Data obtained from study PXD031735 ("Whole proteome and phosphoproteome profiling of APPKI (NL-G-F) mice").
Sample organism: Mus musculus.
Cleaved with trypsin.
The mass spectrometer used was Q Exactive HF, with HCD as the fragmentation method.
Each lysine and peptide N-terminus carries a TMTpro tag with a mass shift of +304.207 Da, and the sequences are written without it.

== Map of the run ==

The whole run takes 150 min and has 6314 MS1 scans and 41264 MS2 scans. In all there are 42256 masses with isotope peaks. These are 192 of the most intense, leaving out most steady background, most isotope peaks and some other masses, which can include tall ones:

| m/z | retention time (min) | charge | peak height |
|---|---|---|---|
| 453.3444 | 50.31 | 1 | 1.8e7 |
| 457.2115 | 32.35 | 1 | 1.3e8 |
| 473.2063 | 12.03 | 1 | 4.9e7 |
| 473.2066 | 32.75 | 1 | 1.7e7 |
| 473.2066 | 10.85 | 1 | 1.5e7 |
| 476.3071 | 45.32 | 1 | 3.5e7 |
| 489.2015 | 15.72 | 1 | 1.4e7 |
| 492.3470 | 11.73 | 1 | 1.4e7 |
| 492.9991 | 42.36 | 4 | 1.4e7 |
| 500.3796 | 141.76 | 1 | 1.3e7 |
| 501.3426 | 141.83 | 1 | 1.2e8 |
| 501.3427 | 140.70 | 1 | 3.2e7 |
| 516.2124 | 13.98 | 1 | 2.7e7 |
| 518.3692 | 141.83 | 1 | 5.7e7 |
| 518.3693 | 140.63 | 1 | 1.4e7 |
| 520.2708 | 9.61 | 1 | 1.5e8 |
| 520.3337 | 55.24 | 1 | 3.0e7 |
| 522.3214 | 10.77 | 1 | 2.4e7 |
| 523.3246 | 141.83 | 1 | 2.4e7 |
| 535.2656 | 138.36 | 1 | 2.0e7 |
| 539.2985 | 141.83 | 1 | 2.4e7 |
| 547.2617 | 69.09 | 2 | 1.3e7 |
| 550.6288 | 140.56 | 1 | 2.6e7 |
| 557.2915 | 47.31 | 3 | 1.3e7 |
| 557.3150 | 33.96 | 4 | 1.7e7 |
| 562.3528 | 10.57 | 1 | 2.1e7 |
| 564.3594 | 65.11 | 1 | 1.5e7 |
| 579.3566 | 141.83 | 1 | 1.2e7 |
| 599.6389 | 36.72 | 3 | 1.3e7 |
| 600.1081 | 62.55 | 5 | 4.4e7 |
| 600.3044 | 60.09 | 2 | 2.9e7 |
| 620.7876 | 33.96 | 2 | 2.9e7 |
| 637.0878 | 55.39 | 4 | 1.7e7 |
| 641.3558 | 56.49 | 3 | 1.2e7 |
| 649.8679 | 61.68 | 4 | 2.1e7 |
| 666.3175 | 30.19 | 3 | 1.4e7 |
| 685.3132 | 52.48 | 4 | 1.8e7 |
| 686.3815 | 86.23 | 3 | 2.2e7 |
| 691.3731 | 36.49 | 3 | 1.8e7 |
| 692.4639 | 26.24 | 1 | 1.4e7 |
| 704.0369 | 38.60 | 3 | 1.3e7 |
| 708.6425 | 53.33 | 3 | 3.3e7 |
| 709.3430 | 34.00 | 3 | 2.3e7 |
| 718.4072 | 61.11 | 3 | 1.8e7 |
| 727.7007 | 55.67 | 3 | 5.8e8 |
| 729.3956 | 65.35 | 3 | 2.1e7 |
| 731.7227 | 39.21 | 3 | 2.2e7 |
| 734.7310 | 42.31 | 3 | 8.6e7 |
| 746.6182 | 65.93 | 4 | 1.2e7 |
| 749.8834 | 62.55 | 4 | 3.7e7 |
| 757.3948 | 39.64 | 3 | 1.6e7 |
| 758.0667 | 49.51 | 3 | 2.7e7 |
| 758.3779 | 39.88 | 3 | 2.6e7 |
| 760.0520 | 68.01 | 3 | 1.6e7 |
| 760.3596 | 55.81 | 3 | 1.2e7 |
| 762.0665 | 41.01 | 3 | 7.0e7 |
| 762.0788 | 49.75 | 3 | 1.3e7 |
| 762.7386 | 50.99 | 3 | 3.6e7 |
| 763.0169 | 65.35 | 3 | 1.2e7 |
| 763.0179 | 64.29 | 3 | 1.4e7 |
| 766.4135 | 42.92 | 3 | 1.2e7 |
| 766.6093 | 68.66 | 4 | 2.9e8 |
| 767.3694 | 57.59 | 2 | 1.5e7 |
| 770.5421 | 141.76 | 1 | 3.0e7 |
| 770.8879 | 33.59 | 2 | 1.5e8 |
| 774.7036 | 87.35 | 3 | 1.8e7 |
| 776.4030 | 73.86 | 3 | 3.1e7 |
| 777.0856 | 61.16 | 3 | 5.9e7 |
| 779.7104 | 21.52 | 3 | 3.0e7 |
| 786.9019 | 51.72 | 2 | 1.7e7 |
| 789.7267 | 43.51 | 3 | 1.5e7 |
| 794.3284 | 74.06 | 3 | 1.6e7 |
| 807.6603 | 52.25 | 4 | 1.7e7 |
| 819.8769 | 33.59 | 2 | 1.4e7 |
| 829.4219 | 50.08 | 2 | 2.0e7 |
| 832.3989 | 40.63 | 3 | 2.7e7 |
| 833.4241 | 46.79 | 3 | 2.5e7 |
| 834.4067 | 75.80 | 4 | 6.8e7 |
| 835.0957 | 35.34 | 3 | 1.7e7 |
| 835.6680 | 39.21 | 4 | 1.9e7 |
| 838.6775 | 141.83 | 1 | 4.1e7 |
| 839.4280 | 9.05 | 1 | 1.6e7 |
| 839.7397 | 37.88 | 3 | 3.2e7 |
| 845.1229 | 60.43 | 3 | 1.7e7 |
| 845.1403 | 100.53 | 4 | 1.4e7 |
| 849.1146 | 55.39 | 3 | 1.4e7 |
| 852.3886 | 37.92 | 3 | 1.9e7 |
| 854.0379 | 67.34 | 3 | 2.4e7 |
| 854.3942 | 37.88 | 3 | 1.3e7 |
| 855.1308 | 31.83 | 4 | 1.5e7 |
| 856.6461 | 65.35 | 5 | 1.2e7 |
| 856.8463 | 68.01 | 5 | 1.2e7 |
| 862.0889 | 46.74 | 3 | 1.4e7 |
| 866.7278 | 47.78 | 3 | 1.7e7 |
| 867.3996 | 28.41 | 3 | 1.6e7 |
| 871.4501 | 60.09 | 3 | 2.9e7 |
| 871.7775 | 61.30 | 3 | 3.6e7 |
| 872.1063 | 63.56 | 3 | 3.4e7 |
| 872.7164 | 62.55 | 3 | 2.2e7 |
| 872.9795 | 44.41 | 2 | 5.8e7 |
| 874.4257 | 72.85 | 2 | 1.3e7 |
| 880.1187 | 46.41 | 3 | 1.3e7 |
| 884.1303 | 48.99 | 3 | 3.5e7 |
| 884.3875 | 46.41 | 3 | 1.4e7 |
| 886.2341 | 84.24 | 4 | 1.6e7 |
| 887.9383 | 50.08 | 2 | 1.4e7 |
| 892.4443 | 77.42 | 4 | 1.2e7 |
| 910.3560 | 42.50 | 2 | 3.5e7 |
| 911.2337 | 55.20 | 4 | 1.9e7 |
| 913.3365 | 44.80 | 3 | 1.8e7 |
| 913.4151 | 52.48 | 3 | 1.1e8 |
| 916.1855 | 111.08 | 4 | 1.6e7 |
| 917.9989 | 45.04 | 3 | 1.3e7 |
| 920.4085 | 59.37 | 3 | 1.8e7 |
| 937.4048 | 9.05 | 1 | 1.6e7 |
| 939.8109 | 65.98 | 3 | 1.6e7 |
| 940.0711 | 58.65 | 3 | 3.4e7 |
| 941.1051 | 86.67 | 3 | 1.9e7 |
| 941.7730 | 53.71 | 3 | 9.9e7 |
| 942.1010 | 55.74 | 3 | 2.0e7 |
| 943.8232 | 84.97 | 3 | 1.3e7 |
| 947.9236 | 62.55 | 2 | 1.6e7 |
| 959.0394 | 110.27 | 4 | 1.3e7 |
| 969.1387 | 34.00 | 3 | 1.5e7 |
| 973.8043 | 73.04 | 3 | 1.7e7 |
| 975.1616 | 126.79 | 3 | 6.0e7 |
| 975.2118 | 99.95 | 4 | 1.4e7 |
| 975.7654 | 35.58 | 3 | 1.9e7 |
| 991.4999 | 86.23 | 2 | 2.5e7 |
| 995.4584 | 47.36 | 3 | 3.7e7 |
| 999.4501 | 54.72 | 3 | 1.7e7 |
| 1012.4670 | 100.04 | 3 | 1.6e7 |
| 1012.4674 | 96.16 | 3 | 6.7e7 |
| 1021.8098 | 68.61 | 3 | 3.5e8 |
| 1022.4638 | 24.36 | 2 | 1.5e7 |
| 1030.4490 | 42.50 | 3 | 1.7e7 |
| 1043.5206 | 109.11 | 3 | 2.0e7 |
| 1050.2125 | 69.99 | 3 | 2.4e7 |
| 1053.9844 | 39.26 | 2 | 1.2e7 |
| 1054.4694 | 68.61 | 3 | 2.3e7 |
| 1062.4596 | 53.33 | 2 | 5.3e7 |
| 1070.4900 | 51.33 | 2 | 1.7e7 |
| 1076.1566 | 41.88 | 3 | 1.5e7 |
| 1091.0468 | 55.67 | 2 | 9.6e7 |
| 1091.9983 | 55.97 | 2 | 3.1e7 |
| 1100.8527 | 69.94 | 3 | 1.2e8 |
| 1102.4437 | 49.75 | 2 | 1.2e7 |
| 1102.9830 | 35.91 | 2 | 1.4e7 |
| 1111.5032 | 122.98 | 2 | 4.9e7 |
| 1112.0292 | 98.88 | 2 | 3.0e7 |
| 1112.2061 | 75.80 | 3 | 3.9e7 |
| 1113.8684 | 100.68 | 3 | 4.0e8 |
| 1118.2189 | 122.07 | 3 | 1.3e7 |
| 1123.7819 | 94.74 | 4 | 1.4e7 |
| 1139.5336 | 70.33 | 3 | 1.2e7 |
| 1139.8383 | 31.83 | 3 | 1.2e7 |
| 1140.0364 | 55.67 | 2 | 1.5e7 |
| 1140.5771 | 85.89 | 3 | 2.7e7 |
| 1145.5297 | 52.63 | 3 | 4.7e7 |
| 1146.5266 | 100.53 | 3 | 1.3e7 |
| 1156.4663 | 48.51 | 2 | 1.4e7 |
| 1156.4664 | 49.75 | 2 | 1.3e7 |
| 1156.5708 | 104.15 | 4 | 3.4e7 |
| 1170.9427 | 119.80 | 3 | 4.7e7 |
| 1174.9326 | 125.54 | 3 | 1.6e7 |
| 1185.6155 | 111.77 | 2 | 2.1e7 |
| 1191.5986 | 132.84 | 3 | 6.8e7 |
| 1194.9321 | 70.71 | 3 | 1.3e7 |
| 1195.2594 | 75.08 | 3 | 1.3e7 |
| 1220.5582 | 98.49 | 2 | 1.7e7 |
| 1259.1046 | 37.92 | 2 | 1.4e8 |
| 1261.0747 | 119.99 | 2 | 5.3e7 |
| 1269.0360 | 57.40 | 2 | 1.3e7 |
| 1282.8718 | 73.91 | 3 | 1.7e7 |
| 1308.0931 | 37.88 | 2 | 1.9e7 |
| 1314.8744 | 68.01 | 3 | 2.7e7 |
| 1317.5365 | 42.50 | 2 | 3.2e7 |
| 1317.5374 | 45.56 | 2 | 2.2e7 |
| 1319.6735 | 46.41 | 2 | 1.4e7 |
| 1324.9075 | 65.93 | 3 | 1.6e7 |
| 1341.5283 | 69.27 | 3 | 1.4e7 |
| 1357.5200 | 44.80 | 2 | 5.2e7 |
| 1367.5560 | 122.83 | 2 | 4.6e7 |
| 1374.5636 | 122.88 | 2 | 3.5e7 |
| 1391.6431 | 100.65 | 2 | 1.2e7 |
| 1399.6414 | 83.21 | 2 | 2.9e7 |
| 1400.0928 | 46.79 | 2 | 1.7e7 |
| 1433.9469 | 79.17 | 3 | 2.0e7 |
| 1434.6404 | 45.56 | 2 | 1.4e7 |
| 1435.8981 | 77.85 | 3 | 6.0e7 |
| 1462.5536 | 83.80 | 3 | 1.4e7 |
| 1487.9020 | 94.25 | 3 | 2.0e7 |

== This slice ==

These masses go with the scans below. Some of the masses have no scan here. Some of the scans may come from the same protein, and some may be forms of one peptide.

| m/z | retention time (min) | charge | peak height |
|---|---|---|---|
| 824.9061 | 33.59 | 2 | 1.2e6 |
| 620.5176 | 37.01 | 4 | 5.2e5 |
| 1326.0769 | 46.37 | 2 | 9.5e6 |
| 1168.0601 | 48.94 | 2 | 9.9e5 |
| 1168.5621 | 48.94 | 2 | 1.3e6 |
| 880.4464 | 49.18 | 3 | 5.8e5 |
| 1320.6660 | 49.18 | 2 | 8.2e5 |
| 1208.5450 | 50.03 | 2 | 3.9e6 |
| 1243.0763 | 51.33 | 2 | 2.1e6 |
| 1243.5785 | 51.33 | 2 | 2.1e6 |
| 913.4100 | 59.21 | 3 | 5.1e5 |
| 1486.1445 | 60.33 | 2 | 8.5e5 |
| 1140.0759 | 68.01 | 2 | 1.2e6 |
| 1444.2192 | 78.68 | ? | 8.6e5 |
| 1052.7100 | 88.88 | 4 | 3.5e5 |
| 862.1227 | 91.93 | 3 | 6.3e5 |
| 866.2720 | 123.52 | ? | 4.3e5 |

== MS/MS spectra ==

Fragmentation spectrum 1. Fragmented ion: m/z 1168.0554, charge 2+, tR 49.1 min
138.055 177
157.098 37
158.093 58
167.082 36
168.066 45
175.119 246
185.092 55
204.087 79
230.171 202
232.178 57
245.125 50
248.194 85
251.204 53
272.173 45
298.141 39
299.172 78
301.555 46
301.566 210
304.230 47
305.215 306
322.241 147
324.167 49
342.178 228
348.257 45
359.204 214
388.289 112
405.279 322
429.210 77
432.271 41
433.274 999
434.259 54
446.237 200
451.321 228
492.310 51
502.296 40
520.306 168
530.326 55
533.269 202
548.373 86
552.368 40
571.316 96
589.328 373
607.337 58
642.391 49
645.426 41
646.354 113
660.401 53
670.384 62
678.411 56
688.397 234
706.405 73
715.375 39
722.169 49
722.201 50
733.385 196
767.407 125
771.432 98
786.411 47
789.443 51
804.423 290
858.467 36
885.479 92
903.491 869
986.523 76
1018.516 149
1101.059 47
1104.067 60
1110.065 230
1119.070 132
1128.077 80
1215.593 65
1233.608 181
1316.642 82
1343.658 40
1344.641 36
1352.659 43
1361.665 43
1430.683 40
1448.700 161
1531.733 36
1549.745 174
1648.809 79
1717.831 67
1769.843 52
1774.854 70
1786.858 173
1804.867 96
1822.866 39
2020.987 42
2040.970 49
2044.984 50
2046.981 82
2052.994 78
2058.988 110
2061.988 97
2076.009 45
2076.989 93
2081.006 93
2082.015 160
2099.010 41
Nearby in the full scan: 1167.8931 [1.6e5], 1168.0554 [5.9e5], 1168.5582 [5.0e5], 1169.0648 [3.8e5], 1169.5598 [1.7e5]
Fragment matches: 175.119: y1, 359.204: y3, 446.237: y4, 533.269: y5, 646.354: y6, 733.385: y7, 804.423: y8, 903.491: y9, 1018.516: y10, 1233.608: y12, 1361.665: y13, 1448.700: y14, 433.274: b1, 520.306: b2, 607.337: b3, 706.405: b4, 158.093: y1-17, 245.125: y2-17, 342.178: y3-17, 429.210: y4-17, 715.375: y7-18, 786.411: y8-18, 885.479: y9-18, 1215.593: y12-18, 1343.658: y13-18, 1344.641: y13-17, 1430.683: y14-18, 1531.733: y15-98, 1717.831: y17-98, 1804.867: y18-98, 502.296: b2-18, 589.328: b3-18, 688.397: b4-18, 789.443: b5-98, 405.279: a1, 492.310: a2, 678.411: a4, 1119.070: precursor-98^2, 157.098: internal SP-28, 167.082: internal SP-18, 185.092: internal SP, 305.215: tag ion
Proposed sequence: QSSVT(ph)SQSQDVASLSSPSR 0.65; QSS(ph)VTSQSQDVASLSSPSR 0.30; QSSVTS(ph)QSQDVASLSSPSR 0.05
From: Calcium-transporting ATPase (Atp2b2, S4R1C4)

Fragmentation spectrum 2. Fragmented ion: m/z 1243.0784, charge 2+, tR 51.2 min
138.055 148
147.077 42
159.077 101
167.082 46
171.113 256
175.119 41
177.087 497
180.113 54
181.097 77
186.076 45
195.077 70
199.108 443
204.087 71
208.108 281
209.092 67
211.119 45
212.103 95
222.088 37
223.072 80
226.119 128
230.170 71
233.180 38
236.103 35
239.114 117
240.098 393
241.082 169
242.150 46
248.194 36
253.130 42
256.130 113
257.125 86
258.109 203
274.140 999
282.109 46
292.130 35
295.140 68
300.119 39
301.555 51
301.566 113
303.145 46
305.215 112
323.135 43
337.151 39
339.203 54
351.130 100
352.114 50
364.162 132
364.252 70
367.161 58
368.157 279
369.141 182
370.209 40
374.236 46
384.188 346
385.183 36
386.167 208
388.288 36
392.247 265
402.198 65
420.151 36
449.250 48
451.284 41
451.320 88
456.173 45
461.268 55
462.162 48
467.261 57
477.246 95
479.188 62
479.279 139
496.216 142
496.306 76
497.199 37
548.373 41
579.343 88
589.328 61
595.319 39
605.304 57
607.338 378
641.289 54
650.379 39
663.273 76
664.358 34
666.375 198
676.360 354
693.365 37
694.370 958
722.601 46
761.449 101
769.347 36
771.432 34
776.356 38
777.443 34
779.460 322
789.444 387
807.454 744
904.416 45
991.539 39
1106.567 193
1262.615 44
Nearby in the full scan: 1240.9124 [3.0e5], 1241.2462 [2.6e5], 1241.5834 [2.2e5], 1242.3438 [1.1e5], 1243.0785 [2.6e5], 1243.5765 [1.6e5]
Fragment matches: 177.087: y2, 274.140: y3, 402.198: y4, 392.247: b1, 479.279: b2, 607.338: b3, 694.370: b4, 807.454: b5, 991.539: b7, 1106.567: b8, 159.077: y2-18, 256.130: y3-18, 384.188: y4-18, 641.289: y6-18, 769.347: y7-18, 461.268: b2-18, 589.328: b3-18, 676.360: b4-18, 789.444: b5-18, 1262.615: b10-98, 364.252: a1, 451.284: a2, 579.343: a3, 666.375: a4, 779.460: a5, 171.113: internal PT-28, 181.097: internal PT-18, 199.108: internal PT, 226.119: internal PQ, 240.098: internal QE-18, 242.150: internal QL, 257.125: internal QQ, 258.109: internal QE, 282.109: internal PSD-18, 300.119: internal PSD, 339.203: internal PQL, 368.157: internal QQE-18, 370.209: internal QLQ, 386.167: internal QQE, 467.261: internal PQLQ, 595.319: internal PQLQQ, 305.215: tag ion
Proposed sequence: SSQSLPSDSS(ph)PQLQQEQPTG 0.90; SSQSLPSDS(ph)SPQLQQEQPTG 0.10
From: Synaptojanin-1 (Synj1, Q8CHC4)

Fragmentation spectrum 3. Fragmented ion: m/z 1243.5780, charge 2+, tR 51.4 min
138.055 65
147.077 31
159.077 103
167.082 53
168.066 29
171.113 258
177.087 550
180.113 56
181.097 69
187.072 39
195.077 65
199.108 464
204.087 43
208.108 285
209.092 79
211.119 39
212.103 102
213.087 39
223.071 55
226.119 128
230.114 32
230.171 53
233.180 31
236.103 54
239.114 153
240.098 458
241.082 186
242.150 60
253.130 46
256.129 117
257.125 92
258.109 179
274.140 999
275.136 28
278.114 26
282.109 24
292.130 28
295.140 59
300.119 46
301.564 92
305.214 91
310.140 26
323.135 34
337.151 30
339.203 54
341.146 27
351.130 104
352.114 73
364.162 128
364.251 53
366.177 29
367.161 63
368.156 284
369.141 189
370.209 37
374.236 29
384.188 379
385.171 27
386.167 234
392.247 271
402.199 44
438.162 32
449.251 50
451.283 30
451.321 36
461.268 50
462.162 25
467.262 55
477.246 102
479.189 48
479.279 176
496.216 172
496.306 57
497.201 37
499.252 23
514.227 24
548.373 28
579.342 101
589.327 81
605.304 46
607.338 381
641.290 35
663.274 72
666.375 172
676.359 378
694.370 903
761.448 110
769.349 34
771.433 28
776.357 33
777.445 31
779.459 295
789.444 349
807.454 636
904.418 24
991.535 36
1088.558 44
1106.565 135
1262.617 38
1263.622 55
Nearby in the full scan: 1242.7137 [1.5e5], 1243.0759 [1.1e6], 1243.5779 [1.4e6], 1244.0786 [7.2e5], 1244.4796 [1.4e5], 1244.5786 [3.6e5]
Fragment matches: 177.087: y2, 274.140: y3, 402.199: y4, 392.247: b1, 479.279: b2, 607.338: b3, 694.370: b4, 807.454: b5, 991.535: b7, 1106.565: b8, 159.077: y2-18, 256.129: y3-18, 384.188: y4-18, 385.171: y4-17, 641.290: y6-18, 769.349: y7-18, 461.268: b2-18, 589.327: b3-18, 676.359: b4-18, 789.444: b5-18, 1088.558: b8-18, 1262.617: b10-98, 364.251: a1, 451.283: a2, 579.342: a3, 666.375: a4, 779.459: a5, 171.113: internal PT-28, 181.097: internal PT-18, 199.108: internal PT, 226.119: internal PQ, 230.114: internal QE-28, 240.098: internal QE-18, 242.150: internal QL, 257.125: internal QQ, 258.109: internal QE, 282.109: internal PSD-18, 300.119: internal PSD, 339.203: internal PQL, 368.156: internal QQE-18, 370.209: internal QLQ, 386.167: internal QQE, 467.262: internal PQLQ, 499.252: internal LQQE, 514.227: internal QQEQ, 305.214: tag ion, 1263.622: b10-98 isotope
Proposed sequence: SSQSLPSDSS(ph)PQLQQEQPTG as its M+1 isotope 0.90; SSQSLPSDS(ph)SPQLQQEQPTG as its M+1 isotope 0.05
From: Synaptojanin-1 (Synj1, Q8CHC4)

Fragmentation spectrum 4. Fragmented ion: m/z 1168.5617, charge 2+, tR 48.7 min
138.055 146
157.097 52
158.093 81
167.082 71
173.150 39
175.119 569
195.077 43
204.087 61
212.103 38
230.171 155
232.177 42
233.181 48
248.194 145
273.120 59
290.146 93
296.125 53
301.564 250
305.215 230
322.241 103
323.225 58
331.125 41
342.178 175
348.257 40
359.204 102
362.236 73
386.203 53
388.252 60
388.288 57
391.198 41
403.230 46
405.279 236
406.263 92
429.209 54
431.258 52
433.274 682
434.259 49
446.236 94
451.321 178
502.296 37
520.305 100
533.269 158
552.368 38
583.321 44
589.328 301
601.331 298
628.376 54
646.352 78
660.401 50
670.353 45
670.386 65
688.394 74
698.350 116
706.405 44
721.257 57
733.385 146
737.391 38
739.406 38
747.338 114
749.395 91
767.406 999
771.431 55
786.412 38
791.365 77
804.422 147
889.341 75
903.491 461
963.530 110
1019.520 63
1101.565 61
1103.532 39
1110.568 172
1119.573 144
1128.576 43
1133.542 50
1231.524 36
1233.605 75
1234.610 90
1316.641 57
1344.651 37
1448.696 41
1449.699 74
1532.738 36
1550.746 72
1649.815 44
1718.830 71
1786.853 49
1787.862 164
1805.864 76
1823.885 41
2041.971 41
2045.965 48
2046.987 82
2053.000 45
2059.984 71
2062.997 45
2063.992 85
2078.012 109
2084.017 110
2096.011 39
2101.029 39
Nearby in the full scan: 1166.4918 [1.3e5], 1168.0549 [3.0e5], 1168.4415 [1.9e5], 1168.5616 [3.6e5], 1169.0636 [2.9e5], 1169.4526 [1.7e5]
Fragment matches: 175.119: y1, 359.204: y3, 446.236: y4, 533.269: y5, 646.352: y6, 733.385: y7, 804.422: y8, 903.491: y9, 1233.605: y12, 1448.696: y14, 433.274: b1, 520.305: b2, 706.405: b4, 158.093: y1-17, 342.178: y3-17, 429.209: y4-17, 786.412: y8-18, 1344.651: y13-17, 502.296: b2-18, 589.328: b3-18, 688.394: b4-18, 405.279: a1, 331.125: internal SQD, 305.215: tag ion, 1234.610: y12 isotope, 1449.699: y14 isotope
Proposed sequence: QSSVT(ph)SQSQDVASLSSPSR as its M+1 isotope 0.75; QSS(ph)VTSQSQDVASLSSPSR as its M+1 isotope 0.20
From: Calcium-transporting ATPase (Atp2b2, S4R1C4)

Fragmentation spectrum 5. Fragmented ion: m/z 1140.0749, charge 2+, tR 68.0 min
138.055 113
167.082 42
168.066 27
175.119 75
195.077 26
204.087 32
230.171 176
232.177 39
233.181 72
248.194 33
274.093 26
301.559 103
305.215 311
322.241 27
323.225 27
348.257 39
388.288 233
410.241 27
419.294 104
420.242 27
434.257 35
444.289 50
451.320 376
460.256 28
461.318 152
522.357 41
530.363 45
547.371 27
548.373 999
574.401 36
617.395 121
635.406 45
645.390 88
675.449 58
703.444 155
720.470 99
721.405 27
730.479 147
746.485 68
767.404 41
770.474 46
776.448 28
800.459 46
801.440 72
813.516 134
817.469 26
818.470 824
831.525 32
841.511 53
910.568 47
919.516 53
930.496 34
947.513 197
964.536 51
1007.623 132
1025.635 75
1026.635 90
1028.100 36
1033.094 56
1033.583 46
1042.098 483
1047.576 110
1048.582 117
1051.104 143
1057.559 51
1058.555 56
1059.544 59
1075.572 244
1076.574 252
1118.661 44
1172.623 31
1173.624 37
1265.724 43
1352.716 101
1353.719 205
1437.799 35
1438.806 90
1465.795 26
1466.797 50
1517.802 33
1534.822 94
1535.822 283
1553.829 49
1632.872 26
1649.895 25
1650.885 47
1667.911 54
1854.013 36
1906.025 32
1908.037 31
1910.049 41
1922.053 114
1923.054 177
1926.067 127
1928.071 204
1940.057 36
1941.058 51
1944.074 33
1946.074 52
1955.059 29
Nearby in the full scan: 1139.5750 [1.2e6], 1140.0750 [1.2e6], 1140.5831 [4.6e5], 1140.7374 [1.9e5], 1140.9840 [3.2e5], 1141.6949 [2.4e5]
Fragment matches: 451.320: y1, 548.373: y2, 461.318: b1, 574.401: b2, 703.444: b3, 818.470: b4, 947.513: b5, 1075.572: b6, 1172.623: b7, 530.363: y2-18, 617.395: y3-98, 730.479: y4-98, 800.459: b4-18, 801.440: b4-17, 1057.559: b6-18, 1352.716: b9-98, 1465.795: b10-98, 675.449: a3, 919.516: a5, 1047.576: a6, 305.215: tag ion, 1048.582: a6 isotope, 1058.555: b6-18 isotope, 1076.574: b6 isotope, 1173.624: b7 isotope, 1353.719: b9-98 isotope, 1466.797: b10-98 isotope
Proposed sequence: RLEDEQPPT(ph)LS(ph)PK as its M+1 isotope 0.99
From: Calcium-activated potassium channel subunit alpha-1 (Kcnma1, Q08460)

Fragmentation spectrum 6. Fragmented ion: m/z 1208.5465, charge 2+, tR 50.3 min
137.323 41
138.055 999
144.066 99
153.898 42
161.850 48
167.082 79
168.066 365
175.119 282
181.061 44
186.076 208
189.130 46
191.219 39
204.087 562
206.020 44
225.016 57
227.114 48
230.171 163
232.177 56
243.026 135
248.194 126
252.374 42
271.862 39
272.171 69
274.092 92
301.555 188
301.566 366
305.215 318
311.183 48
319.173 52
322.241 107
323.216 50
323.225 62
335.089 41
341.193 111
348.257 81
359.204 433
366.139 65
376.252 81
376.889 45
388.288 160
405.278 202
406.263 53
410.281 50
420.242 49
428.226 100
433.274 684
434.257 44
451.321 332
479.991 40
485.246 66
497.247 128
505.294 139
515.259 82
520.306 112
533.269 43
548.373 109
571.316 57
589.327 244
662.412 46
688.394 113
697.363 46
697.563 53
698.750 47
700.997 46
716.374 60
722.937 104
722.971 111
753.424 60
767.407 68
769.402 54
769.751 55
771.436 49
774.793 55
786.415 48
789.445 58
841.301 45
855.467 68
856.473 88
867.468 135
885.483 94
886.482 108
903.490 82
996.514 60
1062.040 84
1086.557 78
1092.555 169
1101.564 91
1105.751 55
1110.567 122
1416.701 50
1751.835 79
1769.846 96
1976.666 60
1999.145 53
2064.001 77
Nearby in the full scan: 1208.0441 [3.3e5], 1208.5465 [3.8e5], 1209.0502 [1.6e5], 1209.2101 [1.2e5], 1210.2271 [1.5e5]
Fragment matches: 175.119: y1, 359.204: y3, 433.274: b1, 520.306: b2, 341.193: y3-18, 428.226: y4-98, 515.259: y5-98, 786.415: y8-98, 885.483: y9-98, 589.327: b3-98, 688.394: b4-98, 789.445: b5-98, 405.278: a1, 305.215: tag ion, 886.482: y9-98 isotope
Proposed sequence: QSS(ph)VTSQSQDVASLSS(ph)PSR as its M+1 isotope 0.55; QSSVT(ph)SQSQDVASLSS(ph)PSR as its M+1 isotope 0.15; QSS(ph)VTS(ph)QSQDVASLSSPSR as its M+1 isotope 0.05; QSSVTS(ph)QSQDVASLSS(ph)PSR as its M+1 isotope 0.05
From: Calcium-transporting ATPase (Atp2b2, S4R1C4), if the peptide is right

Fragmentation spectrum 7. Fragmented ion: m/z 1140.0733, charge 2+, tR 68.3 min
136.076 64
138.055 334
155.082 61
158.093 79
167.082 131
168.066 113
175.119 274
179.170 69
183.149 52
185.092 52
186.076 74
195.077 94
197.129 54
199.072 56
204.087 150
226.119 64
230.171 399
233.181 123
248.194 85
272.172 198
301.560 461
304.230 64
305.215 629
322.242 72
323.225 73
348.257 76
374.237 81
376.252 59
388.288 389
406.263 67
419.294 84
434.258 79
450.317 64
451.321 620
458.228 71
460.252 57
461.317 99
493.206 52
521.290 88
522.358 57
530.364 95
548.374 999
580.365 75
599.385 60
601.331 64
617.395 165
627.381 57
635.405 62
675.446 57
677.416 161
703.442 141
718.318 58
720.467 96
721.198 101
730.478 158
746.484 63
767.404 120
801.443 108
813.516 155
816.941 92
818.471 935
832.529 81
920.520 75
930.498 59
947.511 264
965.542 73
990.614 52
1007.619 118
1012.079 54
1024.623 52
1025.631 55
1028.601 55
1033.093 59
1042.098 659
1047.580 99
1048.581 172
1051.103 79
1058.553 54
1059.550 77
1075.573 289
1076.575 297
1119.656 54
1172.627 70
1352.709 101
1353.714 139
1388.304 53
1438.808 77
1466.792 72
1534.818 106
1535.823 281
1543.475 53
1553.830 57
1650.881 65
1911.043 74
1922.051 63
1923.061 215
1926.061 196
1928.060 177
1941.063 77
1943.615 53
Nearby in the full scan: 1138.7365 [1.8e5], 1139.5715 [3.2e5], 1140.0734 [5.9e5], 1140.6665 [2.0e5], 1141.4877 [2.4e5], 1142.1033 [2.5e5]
Fragment matches: 451.321: y1, 548.374: y2, 461.317: b1, 703.442: b3, 818.471: b4, 947.511: b5, 1075.573: b6, 1172.627: b7, 530.364: y2-18, 617.395: y3-98, 730.478: y4-98, 801.443: b4-17, 1058.553: b6-17, 1352.709: b9-98, 675.446: a3, 1047.580: a6, 305.215: tag ion, 1048.581: a6 isotope, 1059.550: b6-17 isotope, 1076.575: b6 isotope, 1353.714: b9-98 isotope
Proposed sequence: RLEDEQPPT(ph)LS(ph)PK as its M+1 isotope 0.99
From: Calcium-activated potassium channel subunit alpha-1 (Kcnma1, Q08460)

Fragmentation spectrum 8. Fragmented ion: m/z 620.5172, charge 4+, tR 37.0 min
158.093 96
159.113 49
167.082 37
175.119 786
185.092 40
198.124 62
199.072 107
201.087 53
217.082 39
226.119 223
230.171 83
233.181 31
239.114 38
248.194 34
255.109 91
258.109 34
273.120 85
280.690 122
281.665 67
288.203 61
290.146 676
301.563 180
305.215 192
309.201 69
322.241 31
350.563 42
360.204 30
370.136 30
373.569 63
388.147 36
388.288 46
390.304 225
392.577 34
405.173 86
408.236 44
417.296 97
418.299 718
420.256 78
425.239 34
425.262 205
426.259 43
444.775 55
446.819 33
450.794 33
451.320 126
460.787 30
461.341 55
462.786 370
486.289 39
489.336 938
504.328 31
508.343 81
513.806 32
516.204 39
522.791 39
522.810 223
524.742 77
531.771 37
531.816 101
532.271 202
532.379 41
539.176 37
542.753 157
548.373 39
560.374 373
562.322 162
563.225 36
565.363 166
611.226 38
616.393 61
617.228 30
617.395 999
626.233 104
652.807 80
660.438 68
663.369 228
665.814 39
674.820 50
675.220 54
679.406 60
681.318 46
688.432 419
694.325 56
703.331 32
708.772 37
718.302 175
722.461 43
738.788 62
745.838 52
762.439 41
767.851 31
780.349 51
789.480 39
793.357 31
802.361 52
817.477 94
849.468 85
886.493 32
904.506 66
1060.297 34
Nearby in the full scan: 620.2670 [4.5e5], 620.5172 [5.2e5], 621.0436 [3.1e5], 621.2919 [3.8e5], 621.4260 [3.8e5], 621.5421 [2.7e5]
Fragment matches: -
Proposed sequence: no confident match

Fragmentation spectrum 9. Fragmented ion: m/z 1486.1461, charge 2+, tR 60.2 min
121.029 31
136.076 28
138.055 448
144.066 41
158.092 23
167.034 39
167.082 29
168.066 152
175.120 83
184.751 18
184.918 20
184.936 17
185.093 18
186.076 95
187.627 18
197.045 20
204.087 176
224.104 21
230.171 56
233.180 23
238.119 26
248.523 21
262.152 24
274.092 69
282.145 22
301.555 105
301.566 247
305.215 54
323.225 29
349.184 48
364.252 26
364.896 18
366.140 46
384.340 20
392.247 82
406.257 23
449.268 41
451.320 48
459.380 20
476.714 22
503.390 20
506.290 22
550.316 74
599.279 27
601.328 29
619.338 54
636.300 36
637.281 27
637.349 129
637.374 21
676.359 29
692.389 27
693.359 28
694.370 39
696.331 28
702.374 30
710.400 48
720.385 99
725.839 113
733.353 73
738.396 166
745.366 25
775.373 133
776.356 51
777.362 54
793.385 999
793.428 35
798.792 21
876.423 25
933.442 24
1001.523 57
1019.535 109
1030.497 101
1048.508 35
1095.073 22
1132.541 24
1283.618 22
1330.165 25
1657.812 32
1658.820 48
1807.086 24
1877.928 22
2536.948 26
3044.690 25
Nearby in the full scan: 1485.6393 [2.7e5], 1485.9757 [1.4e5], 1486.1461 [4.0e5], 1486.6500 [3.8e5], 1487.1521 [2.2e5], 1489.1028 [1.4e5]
Fragment matches: 175.120: y1, 449.268: b2, 506.290: b3, 933.442: b6, 1030.497: b7, 158.092: y1-17, 305.215: tag ion
Proposed sequence: GSGFT(ph)VPGGTEELPEEEGGGGS(ph)SGRR as its M+1 isotope 0.25; GSGFT(ph)VPGGTEELPEEEGGGGSS(ph)GRR as its M+1 isotope 0.25; GSGFT(ph)VPGGT(ph)EELPEEEGGGGSSGRR as its M+1 isotope 0.05
From: Mediator of RNA polymerase II transcription subunit 12 (Med12, A2AGH6), if the peptide is right

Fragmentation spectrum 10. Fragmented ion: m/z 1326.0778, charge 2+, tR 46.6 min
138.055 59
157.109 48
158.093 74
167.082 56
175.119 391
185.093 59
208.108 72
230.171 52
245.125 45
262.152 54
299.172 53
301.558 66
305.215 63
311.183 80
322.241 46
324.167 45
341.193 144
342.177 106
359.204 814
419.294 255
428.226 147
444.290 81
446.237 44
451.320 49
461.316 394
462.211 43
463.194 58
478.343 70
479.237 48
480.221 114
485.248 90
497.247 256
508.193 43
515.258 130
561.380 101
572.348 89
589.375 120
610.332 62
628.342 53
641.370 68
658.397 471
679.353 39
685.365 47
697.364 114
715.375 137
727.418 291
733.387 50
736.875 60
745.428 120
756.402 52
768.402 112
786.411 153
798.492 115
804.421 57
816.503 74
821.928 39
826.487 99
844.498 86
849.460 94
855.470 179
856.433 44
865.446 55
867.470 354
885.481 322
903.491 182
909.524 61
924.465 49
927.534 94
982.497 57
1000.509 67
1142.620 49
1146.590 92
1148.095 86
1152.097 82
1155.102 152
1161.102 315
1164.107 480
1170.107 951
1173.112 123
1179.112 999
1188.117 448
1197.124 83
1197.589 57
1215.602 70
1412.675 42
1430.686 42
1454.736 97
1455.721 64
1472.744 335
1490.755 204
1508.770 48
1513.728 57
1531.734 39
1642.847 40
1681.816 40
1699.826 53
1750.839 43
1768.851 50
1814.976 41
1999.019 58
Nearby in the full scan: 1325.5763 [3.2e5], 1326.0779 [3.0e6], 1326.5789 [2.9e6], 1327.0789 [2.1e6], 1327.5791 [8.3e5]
Fragment matches: 175.119: y1, 262.152: y2, 359.204: y3, 461.316: b1, 589.375: b2, 157.109: y1-18, 158.093: y1-17, 245.125: y2-17, 341.193: y3-18, 342.177: y3-17, 428.226: y4-98, 508.193: y4-18, 515.258: y5-98, 628.342: y6-98, 715.375: y7-98, 786.411: y8-98, 885.481: y9-98, 1000.509: y10-98, 1215.602: y12-98, 1430.686: y14-98, 572.348: b2-17, 658.397: b3-98, 745.428: b4-98, 844.498: b5-98, 924.465: b5-18, 561.380: a2, 305.215: tag ion
Proposed sequence: RQS(ph)SVT(ph)SQSQDVASLSS(ph)PSR 0.45; RQSS(ph)VT(ph)SQSQDVASLSS(ph)PSR 0.20; RQS(ph)S(ph)VTSQSQDVASLSS(ph)PSR 0.10; RQS(ph)SVT(ph)SQSQDVASLS(ph)SPSR 0.05
From: Calcium-transporting ATPase (Atp2b2, S4R1C4), if the peptide is right

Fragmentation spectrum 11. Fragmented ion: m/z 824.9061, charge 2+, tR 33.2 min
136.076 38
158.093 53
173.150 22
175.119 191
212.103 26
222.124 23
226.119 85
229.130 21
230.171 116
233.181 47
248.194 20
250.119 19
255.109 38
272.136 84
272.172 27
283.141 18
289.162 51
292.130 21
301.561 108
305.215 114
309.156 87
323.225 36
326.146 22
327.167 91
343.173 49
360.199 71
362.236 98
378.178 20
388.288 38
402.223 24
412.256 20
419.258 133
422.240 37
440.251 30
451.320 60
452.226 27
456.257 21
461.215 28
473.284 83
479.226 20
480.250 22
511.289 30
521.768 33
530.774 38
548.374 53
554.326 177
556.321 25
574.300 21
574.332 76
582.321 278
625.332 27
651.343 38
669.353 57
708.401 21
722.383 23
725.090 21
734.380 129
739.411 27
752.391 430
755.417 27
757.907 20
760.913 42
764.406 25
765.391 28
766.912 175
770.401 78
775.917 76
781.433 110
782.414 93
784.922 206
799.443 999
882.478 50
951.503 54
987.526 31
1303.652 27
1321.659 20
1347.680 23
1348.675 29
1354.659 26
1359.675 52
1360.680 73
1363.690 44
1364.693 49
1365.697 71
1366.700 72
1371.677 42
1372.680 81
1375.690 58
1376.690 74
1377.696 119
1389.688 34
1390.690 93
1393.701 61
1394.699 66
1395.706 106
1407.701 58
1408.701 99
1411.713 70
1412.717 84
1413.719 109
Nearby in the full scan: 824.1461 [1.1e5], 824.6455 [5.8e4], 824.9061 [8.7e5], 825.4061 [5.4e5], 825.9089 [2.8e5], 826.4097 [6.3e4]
Fragment matches: 175.119: y1, 289.162: y2, 360.199: y3, 473.284: y4, 574.332: y5, 799.443: y7, 362.236: b1, 419.258: b2, 582.321: b3, 669.353: b4, 158.093: y1-17, 272.136: y2-17, 343.173: y3-17, 456.257: y4-17, 556.321: y5-18, 781.433: y7-18, 782.414: y7-17, 882.478: y8-98, 651.343: b4-18, 752.391: b5-98, 554.326: a3, 775.917: precursor-98^2, 226.119: internal PQ, 309.156: internal PQT-18, 327.167: internal PQT, 440.251: internal PQTL, 511.289: internal PQTLA, 625.332: internal PQTLAN, 136.076: imm(Y), 305.215: tag ion
Proposed sequence: GGYST(ph)PQTLANR 0.99
From: Calcium-activated potassium channel subunit alpha-1 (Kcnma1, Q08460)

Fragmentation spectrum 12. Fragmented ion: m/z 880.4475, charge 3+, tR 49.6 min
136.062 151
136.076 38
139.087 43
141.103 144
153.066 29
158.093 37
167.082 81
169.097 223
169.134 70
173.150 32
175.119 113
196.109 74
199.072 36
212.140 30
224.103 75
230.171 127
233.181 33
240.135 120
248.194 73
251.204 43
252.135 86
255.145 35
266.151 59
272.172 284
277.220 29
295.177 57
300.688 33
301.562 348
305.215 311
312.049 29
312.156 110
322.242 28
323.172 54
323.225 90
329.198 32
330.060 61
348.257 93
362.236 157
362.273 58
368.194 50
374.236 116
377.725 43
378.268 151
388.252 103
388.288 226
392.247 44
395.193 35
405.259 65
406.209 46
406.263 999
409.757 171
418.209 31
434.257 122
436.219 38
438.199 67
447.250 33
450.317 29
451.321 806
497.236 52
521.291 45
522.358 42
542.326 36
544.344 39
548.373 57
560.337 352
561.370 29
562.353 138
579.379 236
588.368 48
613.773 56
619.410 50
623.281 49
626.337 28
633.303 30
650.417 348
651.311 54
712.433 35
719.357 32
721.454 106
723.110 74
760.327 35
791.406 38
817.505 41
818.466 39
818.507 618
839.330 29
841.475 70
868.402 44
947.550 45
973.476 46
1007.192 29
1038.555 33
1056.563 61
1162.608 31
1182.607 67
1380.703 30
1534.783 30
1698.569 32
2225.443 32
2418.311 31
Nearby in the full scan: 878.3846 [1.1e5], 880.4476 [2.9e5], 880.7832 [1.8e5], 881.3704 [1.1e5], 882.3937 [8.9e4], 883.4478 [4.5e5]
Fragment matches: 451.321: y1, 579.379: y2, 650.417: y3, 721.454: y4, 818.507: y5, 409.757: y5^2, 947.550: y6, 406.263: b1, 560.337: b3, 841.475: b6, 561.370: y2-18, 562.353: y2-17, 542.326: b3-18, 1038.555: b8-98, 1182.607: b10-98, 378.268: a1, 141.103: internal PA-28, 169.097: internal PA, 240.135: internal PAA, 252.135: internal PGP, 312.156: internal PVD, 368.194: internal PAAQ, 436.219: internal PGPPS, 305.215: tag ion
Proposed sequence: TPGPPSS(ph)QGSPVDTQ(deam)PAAQK 0.50; TPGPPSSQGS(ph)PVDTQPAAQK as its M+1 isotope 0.35
From: Synaptojanin-1 (Synj1, Q8CHC4)

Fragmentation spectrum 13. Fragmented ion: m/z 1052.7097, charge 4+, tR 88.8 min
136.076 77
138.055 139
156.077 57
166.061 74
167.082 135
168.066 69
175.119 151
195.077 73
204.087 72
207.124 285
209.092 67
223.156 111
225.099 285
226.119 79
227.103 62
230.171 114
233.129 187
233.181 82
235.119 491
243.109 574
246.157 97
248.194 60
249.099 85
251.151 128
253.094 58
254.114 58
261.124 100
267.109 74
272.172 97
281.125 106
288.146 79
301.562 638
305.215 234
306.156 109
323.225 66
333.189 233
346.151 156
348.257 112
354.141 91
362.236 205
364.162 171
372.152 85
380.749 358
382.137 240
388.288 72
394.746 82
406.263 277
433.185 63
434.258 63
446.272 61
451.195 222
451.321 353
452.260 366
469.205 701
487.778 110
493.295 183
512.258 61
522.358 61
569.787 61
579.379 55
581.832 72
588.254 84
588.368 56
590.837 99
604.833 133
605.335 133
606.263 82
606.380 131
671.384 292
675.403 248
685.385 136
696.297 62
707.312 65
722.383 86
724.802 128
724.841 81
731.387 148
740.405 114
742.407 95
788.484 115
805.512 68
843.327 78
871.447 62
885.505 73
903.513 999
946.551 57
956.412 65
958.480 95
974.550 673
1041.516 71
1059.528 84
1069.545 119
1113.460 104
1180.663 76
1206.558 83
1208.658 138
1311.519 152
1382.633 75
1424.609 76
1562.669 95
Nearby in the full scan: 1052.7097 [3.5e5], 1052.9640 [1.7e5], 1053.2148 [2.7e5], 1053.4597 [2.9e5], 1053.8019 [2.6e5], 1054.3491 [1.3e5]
Fragment matches: 243.109: y2, 372.152: y3, 469.205: y4, 606.263: y5, 707.312: y6, 1113.460: y9, 406.263: b1, 493.295: b2, 606.380: b3, 225.099: y2-18, 354.141: y3-18, 451.195: y4-18, 588.254: y5-18, 1311.519: y11-64, 1424.609: y12-64, 588.368: b3-18, 675.403: b4-98, 788.484: b5-98, 903.513: b6-98, 974.550: b7-98, 1208.658: b9-98, 604.833: b9-98^2, 306.156: internal APH, 346.151: internal HPE-18, 364.162: internal HPE, 136.076: imm(Y), 305.215: tag ion, 605.335: b9-98^2 isotope
Proposed sequence: TSLS(ph)LDAPHPSS(ph)PNSDNVGQLHIM(ox)DYNETHPEHS as its M+1 isotope 0.55; TSLS(ph)LDAPHPSSPNS(ph)DNVGQLHIM(ox)DYNETHPEHS as its M+1 isotope 0.20; TSLS(ph)LDAPHPS(ph)SPNSDNVGQLHIM(ox)DYNETHPEHS as its M+1 isotope 0.15
From: Hamartin (Tsc1, Q9EP53)

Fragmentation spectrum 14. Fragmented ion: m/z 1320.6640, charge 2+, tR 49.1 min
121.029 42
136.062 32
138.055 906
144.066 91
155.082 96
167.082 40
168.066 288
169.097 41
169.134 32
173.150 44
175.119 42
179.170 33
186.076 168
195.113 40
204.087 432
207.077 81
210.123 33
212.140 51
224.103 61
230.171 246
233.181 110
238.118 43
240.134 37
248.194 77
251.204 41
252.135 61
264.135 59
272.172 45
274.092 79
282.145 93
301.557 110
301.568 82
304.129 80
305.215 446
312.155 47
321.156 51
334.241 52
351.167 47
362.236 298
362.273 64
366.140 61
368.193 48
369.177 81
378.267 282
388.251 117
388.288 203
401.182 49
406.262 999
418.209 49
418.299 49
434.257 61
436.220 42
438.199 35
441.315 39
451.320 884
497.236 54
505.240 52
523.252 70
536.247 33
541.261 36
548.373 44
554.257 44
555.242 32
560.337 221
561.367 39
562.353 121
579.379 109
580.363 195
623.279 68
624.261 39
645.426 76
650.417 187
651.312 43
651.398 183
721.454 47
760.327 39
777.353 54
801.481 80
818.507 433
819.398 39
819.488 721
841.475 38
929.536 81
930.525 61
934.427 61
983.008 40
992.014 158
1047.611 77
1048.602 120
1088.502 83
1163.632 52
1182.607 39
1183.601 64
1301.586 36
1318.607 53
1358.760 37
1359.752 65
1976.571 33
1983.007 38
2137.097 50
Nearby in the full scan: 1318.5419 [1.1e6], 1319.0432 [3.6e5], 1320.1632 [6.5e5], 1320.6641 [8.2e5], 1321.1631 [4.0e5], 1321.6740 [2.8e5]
Fragment matches: 451.320: y1, 579.379: y2, 650.417: y3, 721.454: y4, 818.507: y5, 1048.602: y7, 1163.632: y8, 1359.752: y10, 406.262: b1, 560.337: b3, 841.475: b6, 561.367: y2-18, 562.353: y2-17, 801.481: y5-17, 930.525: y6-17, 1182.607: b10-98, 378.267: a1, 240.134: internal PAA, 252.135: internal PGP, 264.135: internal PPS-18, 282.145: internal PPS, 312.155: internal PVD, 368.193: internal PAAQ, 369.177: internal Q(deam)PAA, 436.220: internal PGPPS, 305.215: tag ion, 1183.601: b10-98 isotope
Proposed sequence: TPGPPSS(ph)QGSPVDTQ(deam)PAAQK as its M+1 isotope 0.80
From: Synaptojanin-1 (Synj1, Q8CHC4), if the peptide is right

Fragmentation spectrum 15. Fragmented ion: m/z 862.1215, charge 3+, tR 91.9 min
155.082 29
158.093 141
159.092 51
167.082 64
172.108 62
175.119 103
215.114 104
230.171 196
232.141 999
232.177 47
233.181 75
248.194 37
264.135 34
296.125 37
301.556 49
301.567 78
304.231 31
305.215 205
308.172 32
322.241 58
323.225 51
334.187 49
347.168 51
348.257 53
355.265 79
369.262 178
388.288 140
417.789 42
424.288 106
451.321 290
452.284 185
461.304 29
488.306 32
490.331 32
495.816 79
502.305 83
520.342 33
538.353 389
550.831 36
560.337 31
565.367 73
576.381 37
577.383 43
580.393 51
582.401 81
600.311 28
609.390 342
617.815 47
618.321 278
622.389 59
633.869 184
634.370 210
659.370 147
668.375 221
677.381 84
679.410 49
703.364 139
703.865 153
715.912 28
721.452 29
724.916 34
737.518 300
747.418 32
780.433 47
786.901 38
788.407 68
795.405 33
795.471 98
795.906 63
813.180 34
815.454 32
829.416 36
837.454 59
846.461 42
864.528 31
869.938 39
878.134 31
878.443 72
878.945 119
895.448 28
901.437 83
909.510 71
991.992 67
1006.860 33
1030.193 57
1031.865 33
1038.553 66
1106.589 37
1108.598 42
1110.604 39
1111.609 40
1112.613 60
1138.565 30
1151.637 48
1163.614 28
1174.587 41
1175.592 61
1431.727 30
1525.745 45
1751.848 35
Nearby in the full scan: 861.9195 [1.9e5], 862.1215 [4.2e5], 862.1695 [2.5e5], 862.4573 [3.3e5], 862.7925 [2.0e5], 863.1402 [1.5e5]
Fragment matches: 451.321: y1, 538.353: y2, 609.390: y3, 795.471: y4, 909.510: y5, 1038.553: y6, 1151.637: y7, 737.518: b1, 369.262: b1^2, 417.789: b2^2, 461.304: b3^2, 895.448: b10^2, 520.342: y2-18, 495.816: b4-98^2, 560.337: b5-98^2, 668.375: b7-98^2, 724.916: b8-98^2, 829.416: b9-18^2, 846.461: b10-98^2, 159.092: imm(W), 305.215: tag ion
Proposed sequence: KPSS(ph)ETDIENWASK 0.95; KPS(ph)SETDIENWASK 0.05
From: Rho GTPase-activating protein 39 (Arhgap39, P59281)

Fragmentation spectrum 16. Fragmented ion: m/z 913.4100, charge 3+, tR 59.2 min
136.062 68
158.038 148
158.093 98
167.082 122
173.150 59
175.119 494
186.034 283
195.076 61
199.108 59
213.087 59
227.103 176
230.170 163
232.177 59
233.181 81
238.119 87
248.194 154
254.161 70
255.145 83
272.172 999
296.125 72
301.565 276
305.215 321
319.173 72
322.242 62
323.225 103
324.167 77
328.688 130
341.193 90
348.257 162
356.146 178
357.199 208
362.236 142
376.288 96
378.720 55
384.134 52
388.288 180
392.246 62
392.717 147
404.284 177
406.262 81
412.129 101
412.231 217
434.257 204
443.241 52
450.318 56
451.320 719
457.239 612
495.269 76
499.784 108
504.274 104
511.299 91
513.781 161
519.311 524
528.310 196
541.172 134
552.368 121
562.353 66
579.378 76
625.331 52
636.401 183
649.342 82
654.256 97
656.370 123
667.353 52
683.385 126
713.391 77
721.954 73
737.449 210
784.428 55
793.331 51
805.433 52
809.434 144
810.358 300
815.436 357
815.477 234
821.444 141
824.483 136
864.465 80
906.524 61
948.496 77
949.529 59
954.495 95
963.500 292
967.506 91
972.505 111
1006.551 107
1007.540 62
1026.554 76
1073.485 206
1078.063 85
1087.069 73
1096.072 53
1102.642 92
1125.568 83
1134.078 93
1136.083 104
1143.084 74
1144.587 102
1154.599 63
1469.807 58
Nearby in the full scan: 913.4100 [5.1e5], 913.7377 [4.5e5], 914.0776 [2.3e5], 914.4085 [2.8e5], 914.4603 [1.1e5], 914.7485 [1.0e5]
Fragment matches: -
Proposed sequence: no confident match

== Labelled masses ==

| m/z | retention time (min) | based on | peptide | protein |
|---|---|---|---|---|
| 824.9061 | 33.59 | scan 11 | GGYST(ph)PQTLANR | Kcnma1 |
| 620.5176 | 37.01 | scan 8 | not assigned | - |
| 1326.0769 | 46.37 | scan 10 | RQS(ph)SVT(ph)SQSQDVASLSS(ph)PSR (only a guess) | Atp2b2, if the peptide is right |
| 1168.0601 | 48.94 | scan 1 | QSSVT(ph)SQSQDVASLSSPSR (site uncertain) | Atp2b2 |
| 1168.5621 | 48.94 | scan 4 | QSSVT(ph)SQSQDVASLSSPSR as its M+1 isotope (site uncertain) | Atp2b2 |
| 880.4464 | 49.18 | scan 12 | TPGPPSS(ph)QGSPVDTQ(deam)PAAQK (modification uncertain) | Synj1 |
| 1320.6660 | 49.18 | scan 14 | TPGPPSS(ph)QGSPVDTQ(deam)PAAQK as its M+1 isotope (uncertain) | Synj1, if the peptide is right |
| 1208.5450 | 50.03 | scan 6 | QSS(ph)VTSQSQDVASLSS(ph)PSR as its M+1 isotope (uncertain) | Atp2b2, if the peptide is right |
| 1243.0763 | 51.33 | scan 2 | SSQSLPSDSS(ph)PQLQQEQPTG (site uncertain) | Synj1 |
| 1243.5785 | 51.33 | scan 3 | SSQSLPSDSS(ph)PQLQQEQPTG as its M+1 isotope (site uncertain) | Synj1 |
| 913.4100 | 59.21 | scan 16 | not assigned | - |
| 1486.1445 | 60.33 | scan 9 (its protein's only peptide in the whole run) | GSGFT(ph)VPGGTEELPEEEGGGGS(ph)SGRR as its M+1 isotope (only a guess) | Med12, if the peptide is right (rests on one peptide) |
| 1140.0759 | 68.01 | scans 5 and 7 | RLEDEQPPT(ph)LS(ph)PK as its M+1 isotope | Kcnma1 |
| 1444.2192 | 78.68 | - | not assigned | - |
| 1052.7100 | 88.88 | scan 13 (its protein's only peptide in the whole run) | TSLS(ph)LDAPHPSS(ph)PNSDNVGQLHIM(ox)DYNETHPEHS as its M+1 isotope (site uncertain) | Tsc1 (rests on one peptide) |
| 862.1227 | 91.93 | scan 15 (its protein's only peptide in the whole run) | KPSS(ph)ETDIENWASK (site uncertain) | Arhgap39 (rests on one peptide) |
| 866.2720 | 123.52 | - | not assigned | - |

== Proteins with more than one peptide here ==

- Scans 2, 3 and 12: 2 peptides of Synaptojanin-1 (Synj1, Q8CHC4). These scans cover residues 1075-1094 and 1290-1309 of its 1574 residues. Scan 14 may belong here too.
- Scans 5, 7 and 11: 2 peptides of Calcium-activated potassium channel subunit alpha-1 (Kcnma1, Q08460). These scans cover residues 701-713 and 1057-1068 of its 1209 residues.